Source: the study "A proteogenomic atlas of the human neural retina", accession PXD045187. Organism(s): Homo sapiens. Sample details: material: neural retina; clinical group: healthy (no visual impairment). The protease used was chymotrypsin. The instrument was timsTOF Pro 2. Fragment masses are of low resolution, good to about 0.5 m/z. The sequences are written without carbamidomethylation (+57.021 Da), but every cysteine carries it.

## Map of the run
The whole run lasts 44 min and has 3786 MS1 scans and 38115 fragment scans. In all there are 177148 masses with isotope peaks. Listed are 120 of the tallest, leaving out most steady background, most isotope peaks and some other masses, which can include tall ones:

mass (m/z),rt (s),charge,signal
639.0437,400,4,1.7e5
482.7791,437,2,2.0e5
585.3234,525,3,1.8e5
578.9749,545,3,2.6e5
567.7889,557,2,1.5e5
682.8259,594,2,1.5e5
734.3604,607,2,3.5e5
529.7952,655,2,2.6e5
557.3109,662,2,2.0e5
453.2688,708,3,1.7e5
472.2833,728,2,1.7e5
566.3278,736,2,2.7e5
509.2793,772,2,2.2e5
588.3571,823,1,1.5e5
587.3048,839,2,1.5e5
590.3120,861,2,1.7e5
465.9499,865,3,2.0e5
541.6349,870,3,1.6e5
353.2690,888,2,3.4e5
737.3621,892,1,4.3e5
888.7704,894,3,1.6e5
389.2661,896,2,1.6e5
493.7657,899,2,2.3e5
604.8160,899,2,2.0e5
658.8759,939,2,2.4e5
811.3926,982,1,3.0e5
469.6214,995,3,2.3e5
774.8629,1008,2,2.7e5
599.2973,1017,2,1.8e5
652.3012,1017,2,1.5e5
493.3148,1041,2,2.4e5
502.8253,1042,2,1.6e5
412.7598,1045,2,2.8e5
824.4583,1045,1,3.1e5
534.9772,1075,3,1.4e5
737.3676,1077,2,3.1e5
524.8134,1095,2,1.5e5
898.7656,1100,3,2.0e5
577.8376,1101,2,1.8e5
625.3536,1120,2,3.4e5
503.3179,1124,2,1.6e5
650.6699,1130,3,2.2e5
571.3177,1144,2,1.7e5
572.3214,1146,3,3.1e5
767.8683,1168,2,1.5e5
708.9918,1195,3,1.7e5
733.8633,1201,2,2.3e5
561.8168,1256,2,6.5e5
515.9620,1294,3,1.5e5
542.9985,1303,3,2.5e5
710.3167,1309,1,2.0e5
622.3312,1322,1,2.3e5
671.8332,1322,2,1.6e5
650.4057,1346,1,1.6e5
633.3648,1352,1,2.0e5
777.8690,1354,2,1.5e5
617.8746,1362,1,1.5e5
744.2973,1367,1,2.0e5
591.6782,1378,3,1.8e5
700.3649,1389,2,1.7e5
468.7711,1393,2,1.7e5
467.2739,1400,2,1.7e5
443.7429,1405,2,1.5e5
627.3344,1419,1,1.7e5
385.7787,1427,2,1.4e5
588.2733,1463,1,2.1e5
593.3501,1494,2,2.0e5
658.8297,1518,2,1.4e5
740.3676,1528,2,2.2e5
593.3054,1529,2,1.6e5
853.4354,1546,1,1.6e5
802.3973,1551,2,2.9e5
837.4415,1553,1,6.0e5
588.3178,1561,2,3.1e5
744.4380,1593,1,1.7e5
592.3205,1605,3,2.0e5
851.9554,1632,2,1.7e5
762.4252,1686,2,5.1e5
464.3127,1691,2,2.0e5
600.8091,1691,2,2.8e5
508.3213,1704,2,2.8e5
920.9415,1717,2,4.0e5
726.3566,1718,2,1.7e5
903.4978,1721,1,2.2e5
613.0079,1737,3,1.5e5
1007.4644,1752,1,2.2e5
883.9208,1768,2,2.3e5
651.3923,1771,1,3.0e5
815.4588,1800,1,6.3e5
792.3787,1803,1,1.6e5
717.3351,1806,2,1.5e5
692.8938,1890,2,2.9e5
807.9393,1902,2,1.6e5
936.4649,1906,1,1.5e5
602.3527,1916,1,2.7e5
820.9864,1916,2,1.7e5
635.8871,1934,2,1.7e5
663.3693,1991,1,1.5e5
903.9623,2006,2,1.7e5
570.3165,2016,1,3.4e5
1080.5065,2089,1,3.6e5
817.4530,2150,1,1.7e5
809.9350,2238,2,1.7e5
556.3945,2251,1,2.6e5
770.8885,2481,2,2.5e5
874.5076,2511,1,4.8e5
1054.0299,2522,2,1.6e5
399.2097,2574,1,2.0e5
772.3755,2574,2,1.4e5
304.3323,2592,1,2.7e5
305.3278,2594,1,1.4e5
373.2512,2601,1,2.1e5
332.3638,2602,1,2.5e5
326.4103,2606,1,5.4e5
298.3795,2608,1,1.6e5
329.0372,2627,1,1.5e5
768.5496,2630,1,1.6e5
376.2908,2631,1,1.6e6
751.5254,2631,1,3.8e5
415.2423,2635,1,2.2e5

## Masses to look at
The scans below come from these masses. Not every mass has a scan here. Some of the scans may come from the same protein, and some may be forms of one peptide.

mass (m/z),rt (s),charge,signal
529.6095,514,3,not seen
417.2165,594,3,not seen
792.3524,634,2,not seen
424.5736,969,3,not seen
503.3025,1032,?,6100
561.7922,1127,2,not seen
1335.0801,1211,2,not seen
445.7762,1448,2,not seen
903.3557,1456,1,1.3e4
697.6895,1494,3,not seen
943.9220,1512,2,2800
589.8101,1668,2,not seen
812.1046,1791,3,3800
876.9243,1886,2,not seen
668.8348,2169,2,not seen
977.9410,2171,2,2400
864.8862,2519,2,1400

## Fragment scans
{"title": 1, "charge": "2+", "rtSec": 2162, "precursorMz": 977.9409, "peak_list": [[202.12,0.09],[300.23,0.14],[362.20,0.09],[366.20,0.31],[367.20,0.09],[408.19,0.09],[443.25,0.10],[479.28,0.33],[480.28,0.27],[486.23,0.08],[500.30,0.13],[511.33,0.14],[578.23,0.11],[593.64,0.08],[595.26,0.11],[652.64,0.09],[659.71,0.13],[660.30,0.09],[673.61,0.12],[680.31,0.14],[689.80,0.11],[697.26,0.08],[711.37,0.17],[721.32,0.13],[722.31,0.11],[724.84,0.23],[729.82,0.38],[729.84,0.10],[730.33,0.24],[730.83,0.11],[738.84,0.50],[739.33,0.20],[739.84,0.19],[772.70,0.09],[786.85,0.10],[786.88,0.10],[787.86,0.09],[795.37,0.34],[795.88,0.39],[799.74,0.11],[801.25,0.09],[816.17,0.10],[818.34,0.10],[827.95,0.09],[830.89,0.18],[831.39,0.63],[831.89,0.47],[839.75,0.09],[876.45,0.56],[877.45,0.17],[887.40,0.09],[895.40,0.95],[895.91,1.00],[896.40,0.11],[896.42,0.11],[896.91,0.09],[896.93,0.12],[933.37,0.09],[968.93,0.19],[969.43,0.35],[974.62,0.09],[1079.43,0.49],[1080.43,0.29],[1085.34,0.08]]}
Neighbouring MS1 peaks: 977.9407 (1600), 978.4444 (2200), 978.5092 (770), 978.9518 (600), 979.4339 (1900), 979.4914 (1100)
Annotated peaks: 202.12 b2 | 366.20 y3 | 367.20 y3 isotope | 479.28 y4 | 578.23 y5 | 738.84 b14 2+ | 795.37 b15 2+ | 801.25 b7-NH3 | 818.34 b7 | 876.45 y8 | 895.40 b17 2+ | 968.93 precursor-H2O 2+ | 1079.43 b10 | 1080.43 b10 isotope
Candidates:
1. SNEERSDGGFPNSVIAEF: secure, 99%

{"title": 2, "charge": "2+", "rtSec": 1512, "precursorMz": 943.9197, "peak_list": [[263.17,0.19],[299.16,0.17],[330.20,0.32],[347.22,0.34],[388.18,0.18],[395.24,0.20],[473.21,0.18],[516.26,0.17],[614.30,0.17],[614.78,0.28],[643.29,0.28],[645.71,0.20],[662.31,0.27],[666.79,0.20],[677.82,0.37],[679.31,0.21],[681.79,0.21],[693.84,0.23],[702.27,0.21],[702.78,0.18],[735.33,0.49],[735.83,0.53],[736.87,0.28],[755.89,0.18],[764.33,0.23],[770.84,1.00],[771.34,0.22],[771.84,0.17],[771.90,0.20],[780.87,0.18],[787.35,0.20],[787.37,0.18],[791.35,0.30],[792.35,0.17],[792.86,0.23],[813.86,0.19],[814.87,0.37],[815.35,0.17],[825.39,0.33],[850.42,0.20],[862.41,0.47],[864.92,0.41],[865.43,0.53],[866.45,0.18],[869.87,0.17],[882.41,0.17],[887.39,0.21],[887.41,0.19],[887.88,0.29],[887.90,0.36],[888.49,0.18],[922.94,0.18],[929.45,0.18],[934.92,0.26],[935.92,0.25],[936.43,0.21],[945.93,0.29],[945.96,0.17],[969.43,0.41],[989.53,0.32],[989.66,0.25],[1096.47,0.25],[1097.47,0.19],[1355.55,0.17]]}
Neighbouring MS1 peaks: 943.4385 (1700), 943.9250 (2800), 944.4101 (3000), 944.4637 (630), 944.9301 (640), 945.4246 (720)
Annotated peaks: 299.16 b4 | 330.20 y3-NH3 | 347.22 y3 | 473.21 a6 | 516.26 y5-NH3 | 662.31 y6 | 677.82 b14 2+ | 693.84 y13 2+ | 735.33 b15 2+ | 770.84 b16 2+ | 791.35 y7 | 792.35 y7 isotope | 825.39 b9 | 865.43 b10-NH3 | 866.45 b10-NH3 isotope | 882.41 b10 | 887.39 y18 2+ | 934.92 precursor-H2O 2+ | 1096.47 b12 | 1097.47 b12 isotope
Candidates:
1. [+42.0106]-AAGGSDPRAGDVEEDASQL: secure, 99%

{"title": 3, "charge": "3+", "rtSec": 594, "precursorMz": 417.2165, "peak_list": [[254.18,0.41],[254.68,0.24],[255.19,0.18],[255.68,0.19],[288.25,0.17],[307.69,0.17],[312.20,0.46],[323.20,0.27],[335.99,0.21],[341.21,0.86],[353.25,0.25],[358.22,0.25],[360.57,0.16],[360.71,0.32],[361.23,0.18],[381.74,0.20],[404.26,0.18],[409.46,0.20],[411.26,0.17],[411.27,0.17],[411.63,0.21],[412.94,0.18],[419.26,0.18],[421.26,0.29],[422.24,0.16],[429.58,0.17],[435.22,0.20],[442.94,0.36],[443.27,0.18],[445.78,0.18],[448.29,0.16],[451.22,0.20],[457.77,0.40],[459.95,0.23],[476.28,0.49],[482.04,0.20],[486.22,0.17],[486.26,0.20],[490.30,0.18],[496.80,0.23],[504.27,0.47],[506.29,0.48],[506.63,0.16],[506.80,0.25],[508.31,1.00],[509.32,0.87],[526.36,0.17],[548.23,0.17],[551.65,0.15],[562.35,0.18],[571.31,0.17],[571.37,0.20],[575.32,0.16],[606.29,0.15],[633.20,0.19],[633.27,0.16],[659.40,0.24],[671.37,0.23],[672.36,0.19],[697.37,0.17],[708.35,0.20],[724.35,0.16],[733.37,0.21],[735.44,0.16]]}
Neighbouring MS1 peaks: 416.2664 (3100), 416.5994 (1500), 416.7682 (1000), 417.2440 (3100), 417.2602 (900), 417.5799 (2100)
Annotated peaks: 254.68 y5 2+ | 312.20 y3 | 411.26 y4 | 451.22 b4 | 457.77 y8 2+ | 506.29 y9 2+ | 508.31 y5 | 671.37 y6
Candidates:
1. THPDKYPVGVH: secure, 99%

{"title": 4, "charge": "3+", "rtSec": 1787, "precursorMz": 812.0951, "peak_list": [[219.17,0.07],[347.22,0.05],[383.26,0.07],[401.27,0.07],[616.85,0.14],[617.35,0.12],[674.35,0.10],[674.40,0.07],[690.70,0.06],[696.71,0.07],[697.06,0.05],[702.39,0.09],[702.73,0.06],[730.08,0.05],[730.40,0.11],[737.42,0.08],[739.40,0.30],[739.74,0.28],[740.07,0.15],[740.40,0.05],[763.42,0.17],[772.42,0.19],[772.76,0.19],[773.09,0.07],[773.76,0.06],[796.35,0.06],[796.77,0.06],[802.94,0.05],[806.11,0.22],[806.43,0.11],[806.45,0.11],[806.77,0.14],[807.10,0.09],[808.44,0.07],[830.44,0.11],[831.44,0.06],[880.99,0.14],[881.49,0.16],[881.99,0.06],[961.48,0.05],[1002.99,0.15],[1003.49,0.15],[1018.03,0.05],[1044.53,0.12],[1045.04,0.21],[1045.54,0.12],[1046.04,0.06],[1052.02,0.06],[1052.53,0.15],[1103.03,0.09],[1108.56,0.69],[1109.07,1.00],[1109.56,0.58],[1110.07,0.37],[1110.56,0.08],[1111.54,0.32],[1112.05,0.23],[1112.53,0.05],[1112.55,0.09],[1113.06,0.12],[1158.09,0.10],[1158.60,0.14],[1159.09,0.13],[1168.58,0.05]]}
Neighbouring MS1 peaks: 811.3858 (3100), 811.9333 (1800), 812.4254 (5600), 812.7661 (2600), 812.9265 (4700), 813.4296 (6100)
Annotated peaks: 219.17 y2 | 347.22 y3 | 383.26 b4-H2O | 401.27 b4 | 616.85 b12 2+ | 674.35 y6 | 737.42 b14 2+ | 739.40 b20 3+ | 772.76 b21 3+ | 802.94 b15 2+ | 806.11 precursor-H2O 3+ | 808.44 y14 2+ | 830.44 y7 | 831.44 y7 isotope | 880.99 b16 2+ | 961.48 y8 | 1045.04 b19 2+ | 1109.07 b20 2+ | 1111.54 y20 2+ | 1158.60 b21 2+ | 1159.09 y21-H2O 2+
Candidates:
1. VLSTPAHIQIGDIQMRPTEQVT: secure, 99%

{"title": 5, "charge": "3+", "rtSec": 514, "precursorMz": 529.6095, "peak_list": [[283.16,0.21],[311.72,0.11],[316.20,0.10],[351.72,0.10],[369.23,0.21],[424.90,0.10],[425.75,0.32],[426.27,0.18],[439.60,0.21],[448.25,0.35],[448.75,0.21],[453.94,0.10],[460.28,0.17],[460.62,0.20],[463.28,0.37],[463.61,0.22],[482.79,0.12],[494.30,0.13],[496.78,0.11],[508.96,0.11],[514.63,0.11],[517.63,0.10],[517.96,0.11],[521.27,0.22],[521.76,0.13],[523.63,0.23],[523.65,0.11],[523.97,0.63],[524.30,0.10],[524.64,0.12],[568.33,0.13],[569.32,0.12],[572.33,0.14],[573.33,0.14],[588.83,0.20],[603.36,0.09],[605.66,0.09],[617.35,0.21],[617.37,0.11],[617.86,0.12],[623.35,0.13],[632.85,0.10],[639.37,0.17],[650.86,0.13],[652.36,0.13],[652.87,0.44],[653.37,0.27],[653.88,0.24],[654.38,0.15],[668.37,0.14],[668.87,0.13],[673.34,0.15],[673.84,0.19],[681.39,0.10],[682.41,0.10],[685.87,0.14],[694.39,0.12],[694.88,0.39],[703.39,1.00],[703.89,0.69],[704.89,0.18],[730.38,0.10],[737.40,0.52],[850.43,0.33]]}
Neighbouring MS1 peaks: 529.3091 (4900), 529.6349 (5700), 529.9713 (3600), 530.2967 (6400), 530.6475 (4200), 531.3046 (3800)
Annotated peaks: 283.16 y2 | 425.75 y8 2+ | 494.30 b4 | 523.97 precursor-H2O 3+ | 617.35 b11 2+ | 652.87 b12 2+ | 673.34 y12 2+ | 703.39 b13 2+ | 737.40 b6 | 850.43 y8
Candidates:
1. KLHDKDPEKAAATY: secure, 99%

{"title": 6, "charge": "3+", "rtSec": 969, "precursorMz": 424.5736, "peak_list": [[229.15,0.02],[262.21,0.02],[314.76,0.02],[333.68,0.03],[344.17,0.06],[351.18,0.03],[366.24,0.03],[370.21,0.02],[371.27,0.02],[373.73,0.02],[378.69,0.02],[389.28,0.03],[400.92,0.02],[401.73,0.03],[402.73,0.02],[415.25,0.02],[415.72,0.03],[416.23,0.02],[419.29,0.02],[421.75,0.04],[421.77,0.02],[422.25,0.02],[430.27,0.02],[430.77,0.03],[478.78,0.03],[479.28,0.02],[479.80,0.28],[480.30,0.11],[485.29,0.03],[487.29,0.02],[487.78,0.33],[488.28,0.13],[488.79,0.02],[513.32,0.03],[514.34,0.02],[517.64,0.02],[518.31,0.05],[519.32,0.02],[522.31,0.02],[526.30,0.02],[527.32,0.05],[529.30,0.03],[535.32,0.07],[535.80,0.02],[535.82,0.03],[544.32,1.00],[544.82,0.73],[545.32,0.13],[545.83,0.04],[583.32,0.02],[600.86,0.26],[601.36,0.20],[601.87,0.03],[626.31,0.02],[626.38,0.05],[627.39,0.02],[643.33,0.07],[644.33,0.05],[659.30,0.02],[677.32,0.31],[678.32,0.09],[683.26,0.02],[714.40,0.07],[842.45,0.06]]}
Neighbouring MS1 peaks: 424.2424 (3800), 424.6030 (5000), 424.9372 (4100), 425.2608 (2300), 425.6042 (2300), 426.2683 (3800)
Annotated peaks: 529.30 y5 | 535.32 b13 2+ | 544.32 b7 | 601.36 b8 | 842.45 b11
Candidates:
1. TGASGGIGAAVARAL: secure, 99%

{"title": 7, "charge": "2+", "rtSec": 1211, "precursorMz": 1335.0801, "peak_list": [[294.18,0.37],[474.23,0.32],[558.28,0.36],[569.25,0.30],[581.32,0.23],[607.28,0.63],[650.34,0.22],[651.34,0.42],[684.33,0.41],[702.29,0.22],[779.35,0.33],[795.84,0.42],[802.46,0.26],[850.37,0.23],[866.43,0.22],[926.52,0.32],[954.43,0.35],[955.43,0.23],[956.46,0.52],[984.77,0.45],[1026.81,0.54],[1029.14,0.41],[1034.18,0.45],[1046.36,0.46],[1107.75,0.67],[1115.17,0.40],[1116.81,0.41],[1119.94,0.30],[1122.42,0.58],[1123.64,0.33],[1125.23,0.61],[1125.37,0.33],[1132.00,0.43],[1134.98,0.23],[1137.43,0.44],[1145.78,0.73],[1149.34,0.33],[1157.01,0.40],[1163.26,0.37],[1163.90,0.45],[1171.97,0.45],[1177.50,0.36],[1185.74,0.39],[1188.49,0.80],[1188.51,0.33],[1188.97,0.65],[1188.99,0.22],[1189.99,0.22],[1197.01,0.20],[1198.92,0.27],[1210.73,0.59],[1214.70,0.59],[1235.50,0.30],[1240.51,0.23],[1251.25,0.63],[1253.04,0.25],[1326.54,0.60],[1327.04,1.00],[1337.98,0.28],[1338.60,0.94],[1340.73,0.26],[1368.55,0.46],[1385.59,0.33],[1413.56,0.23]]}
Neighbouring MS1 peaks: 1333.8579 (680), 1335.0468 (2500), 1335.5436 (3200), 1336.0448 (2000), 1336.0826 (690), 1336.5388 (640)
Annotated peaks: 294.18 y2 | 569.25 b6-NH3 | 650.34 y5 | 779.35 y6 | 866.43 y7 | 956.46 b9 | 1134.98 y20 2+ | 1240.51 y11 | 1368.55 y12
Candidates:
1. SQNAGQKNQSEEQSEASSEQLDQF: probable, 90%

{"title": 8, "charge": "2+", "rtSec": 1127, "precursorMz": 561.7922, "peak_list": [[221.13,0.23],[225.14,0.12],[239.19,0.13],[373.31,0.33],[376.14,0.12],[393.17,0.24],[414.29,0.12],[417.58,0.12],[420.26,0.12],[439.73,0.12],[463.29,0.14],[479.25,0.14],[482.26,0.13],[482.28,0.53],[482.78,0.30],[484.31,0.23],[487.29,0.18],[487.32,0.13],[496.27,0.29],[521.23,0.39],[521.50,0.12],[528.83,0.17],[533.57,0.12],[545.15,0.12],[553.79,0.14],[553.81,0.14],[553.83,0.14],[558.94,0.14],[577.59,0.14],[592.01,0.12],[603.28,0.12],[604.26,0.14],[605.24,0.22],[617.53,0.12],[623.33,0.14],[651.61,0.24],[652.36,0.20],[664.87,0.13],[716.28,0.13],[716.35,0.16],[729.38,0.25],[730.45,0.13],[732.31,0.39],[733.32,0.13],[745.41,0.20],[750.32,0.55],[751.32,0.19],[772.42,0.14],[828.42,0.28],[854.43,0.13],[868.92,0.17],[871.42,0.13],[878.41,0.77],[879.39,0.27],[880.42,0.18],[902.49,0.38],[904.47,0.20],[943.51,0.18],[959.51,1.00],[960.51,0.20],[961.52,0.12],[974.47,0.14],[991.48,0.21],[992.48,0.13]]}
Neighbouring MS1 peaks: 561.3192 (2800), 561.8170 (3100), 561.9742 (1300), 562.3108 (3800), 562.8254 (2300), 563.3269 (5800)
Annotated peaks: 221.13 b2 | 373.31 y3 | 393.17 b4 | 484.31 y4-NH3 | 521.23 b5 | 604.26 b6-H2O | 605.24 b6-NH3 | 730.45 y6 | 732.31 b7-H2O | 750.32 b7 | 751.32 b7 isotope | 828.42 y7-NH3 | 878.41 b8 | 879.39 b8 isotope | 902.49 y8 | 959.51 y9 | 960.51 y9 isotope | 974.47 b9-NH3 | 991.48 b9 | 992.48 b9 isotope
Candidates:
1. YGGDQTQKIL: secure, 99%

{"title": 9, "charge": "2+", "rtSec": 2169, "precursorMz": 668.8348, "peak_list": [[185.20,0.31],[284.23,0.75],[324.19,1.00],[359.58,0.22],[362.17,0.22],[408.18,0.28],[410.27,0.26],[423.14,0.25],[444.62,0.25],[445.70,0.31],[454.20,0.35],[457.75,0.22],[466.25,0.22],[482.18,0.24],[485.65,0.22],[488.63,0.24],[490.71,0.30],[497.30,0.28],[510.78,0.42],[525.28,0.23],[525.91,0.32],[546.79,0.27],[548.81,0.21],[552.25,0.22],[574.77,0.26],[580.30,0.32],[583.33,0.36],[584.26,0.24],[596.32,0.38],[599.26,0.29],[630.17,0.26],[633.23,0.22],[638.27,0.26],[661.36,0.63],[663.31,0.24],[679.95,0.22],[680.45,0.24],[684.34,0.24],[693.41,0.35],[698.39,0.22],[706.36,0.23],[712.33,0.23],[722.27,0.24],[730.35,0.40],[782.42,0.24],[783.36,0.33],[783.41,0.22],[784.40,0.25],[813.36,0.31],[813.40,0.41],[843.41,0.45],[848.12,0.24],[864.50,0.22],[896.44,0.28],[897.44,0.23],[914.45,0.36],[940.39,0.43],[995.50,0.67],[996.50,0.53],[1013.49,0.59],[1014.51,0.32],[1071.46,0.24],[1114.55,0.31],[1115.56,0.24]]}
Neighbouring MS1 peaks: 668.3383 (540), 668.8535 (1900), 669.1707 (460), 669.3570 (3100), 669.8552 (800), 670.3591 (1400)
Annotated peaks: 185.20 b2 | 284.23 b3 | 324.19 y3 | 423.14 y4 | 454.20 b5 | 680.45 b7-H2O | 698.39 b7 | 813.40 b8 | 896.44 b9-H2O | 914.45 b9 | 940.39 y9 | 995.50 b10-H2O | 996.50 b10-H2O isotope | 1013.49 b10 | 1014.51 b10 isotope | 1114.55 b11 | 1115.56 b11 isotope
Candidates:
1. IAVIGDEDTVTGF: secure, 99%

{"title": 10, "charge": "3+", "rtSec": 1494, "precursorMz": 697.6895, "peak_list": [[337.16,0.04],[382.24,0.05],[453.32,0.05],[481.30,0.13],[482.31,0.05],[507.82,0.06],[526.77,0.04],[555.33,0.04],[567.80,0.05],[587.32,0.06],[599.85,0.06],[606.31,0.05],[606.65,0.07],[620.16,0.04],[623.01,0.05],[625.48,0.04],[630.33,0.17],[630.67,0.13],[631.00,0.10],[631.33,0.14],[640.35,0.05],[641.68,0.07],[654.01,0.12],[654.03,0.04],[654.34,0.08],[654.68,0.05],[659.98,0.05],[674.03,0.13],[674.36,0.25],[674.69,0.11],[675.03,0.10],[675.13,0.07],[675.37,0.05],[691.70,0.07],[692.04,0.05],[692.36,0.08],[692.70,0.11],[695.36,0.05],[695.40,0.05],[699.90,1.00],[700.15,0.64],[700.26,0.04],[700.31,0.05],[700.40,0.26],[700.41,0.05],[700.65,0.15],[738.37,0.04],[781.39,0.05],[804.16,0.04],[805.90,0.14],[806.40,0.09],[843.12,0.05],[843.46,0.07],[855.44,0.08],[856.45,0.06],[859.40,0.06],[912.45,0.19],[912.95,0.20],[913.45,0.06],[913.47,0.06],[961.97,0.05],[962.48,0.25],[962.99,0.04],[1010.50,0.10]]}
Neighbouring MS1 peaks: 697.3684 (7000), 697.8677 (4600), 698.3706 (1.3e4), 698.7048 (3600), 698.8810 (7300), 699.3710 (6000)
Annotated peaks: -
Candidates: not identified

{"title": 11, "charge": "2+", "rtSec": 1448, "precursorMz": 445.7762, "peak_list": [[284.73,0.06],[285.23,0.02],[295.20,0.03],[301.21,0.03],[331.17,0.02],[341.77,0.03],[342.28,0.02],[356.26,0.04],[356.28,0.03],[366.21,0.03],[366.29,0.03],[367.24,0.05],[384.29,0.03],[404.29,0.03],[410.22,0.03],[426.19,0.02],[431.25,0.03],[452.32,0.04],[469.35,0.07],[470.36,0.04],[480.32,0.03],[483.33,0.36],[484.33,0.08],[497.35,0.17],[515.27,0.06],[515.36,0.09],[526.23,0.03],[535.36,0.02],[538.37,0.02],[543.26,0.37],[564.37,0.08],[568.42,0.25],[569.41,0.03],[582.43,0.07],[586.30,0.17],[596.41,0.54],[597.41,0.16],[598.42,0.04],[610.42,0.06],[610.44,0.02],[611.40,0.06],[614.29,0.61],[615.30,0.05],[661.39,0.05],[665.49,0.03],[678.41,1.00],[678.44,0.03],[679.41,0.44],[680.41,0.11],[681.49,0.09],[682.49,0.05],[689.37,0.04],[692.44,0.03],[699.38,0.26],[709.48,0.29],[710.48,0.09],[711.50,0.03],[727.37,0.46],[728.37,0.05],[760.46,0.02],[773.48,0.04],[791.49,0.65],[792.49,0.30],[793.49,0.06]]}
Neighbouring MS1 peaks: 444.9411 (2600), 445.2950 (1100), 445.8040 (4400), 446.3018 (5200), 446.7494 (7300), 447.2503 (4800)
Annotated peaks: 295.20 y2 | 483.33 b4 | 484.33 b4 isotope | 564.37 y4 | 568.42 a5 | 596.41 b5 | 597.41 b5 isotope | 661.39 y5-NH3 | 678.41 y5 | 692.44 b6-NH3 | 709.48 b6 | 710.48 b6 isotope | 791.49 y6 | 792.49 y6 isotope
Candidates:
1. VLNRIIY: secure, 99%

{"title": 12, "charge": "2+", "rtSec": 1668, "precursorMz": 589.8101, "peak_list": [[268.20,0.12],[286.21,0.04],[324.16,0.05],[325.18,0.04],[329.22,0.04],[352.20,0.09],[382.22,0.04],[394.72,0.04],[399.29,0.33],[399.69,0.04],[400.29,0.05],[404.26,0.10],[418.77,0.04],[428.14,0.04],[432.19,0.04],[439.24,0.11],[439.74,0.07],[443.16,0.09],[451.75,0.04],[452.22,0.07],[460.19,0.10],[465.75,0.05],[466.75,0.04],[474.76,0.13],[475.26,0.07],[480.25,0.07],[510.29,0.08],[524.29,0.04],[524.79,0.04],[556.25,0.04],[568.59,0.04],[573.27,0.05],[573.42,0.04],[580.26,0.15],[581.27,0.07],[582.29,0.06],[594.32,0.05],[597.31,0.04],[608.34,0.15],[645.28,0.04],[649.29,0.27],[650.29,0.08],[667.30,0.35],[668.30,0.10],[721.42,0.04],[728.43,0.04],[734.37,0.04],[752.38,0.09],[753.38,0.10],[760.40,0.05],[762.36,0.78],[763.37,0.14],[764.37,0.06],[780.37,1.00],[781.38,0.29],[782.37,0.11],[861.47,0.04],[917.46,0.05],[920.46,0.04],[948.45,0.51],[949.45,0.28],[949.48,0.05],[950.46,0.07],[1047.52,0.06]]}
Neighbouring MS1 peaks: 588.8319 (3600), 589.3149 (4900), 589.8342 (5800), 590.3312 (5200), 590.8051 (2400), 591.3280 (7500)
Annotated peaks: 324.16 b3 | 399.29 y4 | 439.24 b8 2+ | 452.22 b4 | 474.76 b9 2+ | 580.26 b5 | 581.27 b5 isotope | 649.29 b6-H2O | 667.30 b6 | 668.30 b6 isotope | 752.38 a7 | 762.36 b7-H2O | 780.37 b7 | 781.38 b7 isotope | 920.46 a9 | 948.45 b9 | 949.45 b9 isotope | 1047.52 b10
Candidates:
1. DAHQQSIPAVL: secure, 99%

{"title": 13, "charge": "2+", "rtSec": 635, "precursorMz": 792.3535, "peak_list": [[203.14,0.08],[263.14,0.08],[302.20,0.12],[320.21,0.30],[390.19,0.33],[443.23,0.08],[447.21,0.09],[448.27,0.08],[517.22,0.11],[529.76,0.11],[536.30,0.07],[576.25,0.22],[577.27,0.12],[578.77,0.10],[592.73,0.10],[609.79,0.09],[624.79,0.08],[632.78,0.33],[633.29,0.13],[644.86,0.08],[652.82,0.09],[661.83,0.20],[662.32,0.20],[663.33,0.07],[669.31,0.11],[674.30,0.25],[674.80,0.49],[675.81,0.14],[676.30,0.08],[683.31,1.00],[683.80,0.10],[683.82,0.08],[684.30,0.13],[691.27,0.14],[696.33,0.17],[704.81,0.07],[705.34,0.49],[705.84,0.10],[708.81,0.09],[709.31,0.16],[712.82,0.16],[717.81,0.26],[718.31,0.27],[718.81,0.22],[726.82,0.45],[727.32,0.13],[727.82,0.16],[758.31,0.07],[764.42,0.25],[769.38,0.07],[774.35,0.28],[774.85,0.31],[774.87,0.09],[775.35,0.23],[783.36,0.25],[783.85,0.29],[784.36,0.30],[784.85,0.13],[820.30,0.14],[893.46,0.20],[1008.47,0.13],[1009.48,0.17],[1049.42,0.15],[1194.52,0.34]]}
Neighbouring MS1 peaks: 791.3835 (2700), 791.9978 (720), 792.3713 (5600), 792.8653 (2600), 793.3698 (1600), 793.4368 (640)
Annotated peaks: 302.20 y3-H2O | 320.21 y3 | 390.19 b4 | 447.21 b5 | 448.27 y4 | 576.25 b6 | 632.78 b12 2+ | 661.83 y12 2+ | 674.30 b7-NH3 or b13-H2O 2+ | 683.31 b13 2+ | 691.27 b7 | 705.34 y13 2+ | 726.82 b14 2+ | 764.42 y7 | 783.36 precursor-H2O 2+ | 820.30 b8 | 893.46 y8 | 1008.47 y9 | 1049.42 b10 | 1194.52 y11
Candidates:
1. SSSQGEDEKTSQTSL: secure, 99%

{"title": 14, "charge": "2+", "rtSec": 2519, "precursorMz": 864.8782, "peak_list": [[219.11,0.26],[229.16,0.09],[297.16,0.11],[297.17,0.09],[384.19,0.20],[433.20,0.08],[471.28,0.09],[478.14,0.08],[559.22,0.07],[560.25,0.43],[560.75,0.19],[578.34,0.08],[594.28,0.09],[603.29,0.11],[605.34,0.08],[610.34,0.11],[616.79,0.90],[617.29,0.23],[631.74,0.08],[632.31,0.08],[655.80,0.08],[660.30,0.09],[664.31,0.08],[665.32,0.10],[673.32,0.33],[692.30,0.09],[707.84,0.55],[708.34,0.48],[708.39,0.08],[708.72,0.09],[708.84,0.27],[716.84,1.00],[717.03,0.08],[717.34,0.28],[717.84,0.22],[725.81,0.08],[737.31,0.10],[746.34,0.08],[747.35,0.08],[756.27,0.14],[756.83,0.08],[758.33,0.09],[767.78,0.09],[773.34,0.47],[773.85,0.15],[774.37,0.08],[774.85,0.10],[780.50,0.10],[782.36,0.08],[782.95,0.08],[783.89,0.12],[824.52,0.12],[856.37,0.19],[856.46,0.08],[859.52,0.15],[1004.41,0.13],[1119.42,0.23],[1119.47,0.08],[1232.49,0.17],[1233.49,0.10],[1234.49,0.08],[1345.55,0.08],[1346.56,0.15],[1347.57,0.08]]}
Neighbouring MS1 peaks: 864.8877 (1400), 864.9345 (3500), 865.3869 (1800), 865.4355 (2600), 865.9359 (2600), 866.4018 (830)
Annotated peaks: 297.16 y2 | 384.19 y3 | 560.25 b9 2+ | 610.34 y5 | 616.79 b10 2+ | 632.31 b5 | 664.31 b11-H2O 2+ | 673.32 b11 2+ | 707.84 b12-H2O 2+ | 716.84 b12 2+ | 746.34 b6 | 773.34 b13-H2O 2+ | 782.36 b13 2+ | 1004.41 b8 | 1119.42 b9 | 1232.49 b10 | 1233.49 b10 isotope | 1345.55 b11
Candidates:
1. RCDLSNEEDILSMF: secure, 99%

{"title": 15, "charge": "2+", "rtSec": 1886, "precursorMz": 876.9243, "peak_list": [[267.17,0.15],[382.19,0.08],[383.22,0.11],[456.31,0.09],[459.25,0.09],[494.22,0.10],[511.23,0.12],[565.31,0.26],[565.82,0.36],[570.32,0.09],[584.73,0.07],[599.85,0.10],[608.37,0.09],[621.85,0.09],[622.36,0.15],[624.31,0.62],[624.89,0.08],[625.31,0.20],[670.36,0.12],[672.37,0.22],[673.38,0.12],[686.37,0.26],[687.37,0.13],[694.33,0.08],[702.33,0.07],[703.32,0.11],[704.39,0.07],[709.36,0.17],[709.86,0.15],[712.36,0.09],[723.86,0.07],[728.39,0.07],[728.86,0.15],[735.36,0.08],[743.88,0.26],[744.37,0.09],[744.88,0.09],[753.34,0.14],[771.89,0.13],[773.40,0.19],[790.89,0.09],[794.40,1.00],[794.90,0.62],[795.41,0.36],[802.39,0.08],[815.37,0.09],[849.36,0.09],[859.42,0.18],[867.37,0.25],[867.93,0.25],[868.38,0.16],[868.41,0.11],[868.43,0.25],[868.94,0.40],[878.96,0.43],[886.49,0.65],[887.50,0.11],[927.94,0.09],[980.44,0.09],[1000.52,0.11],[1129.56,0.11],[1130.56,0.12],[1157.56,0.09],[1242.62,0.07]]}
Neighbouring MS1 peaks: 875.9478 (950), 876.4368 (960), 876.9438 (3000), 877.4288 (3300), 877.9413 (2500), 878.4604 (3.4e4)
Annotated peaks: 267.17 y2 | 382.19 y3 | 456.31 b4 | 511.23 y4 | 624.31 y5 | 672.37 b6 | 673.38 b6 isotope | 735.36 y6-H2O | 753.34 y6 | 773.40 b7 | 794.40 b14 2+ | 849.36 y7-H2O | 867.37 y7 | 867.93 precursor-H2O 2+ | 886.49 b8 | 887.50 b8 isotope | 980.44 y8 | 1000.52 b9 | 1129.56 b10 | 1242.62 b11
Candidates:
1. VVEKDTTINEIEDTF: secure, 99%

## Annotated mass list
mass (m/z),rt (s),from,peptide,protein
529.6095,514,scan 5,KLHDKDPEKAAATY,DHRS11
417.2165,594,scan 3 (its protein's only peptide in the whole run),THPDKYPVGVH,AHCY (rests on one peptide)
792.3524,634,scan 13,SSSQGEDEKTSQTSL,FAM169A
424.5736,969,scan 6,TGASGGIGAAVARAL,DHRS11
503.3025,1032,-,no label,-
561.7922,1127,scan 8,YGGDQTQKIL,FAM169A
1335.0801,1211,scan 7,SQNAGQKNQSEEQSEASSEQLDQF,FAM169A
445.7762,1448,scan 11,VLNRIIY,FAM169A (or a close relative)
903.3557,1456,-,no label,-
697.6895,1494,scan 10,no label,-
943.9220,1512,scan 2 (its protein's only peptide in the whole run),[+42.0106]-AAGGSDPRAGDVEEDASQL,POLR2D (rests on one peptide)
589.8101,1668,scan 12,DAHQQSIPAVL,ATP6V1F
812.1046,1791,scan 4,VLSTPAHIQIGDIQMRPTEQVT,DHRS11
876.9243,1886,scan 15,VVEKDTTINEIEDTF,ATP6V1F
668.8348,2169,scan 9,IAVIGDEDTVTGF,ATP6V1F
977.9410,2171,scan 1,SNEERSDGGFPNSVIAEF,FAM169A
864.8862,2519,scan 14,RCDLSNEEDILSMF,DHRS11

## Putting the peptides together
- Scans 1, 7, 8, 11 and 13: 5 peptides of Soluble lamin-associated protein of 75 kDa (FAM169A, Q9Y6X4). These scans cover residues 58-67, 118-124, 348-362, 534-551 and 602-625 of its 670 residues. 1 of the peptides could also come from a close relative.
- Scans 4, 5, 6 and 14: 4 peptides of Dehydrogenase/reductase SDR family member 11 (DHRS11, Q6UWP2). These scans cover residues 17-31, 68-81, 208-221 and 239-260 of its 260 residues.
- Scans 9, 12 and 15: 3 peptides of V-type proton ATPase subunit F (ATP6V1F, Q16864). These scans cover residues 8-20, 38-52 and 79-89 of its 119 residues.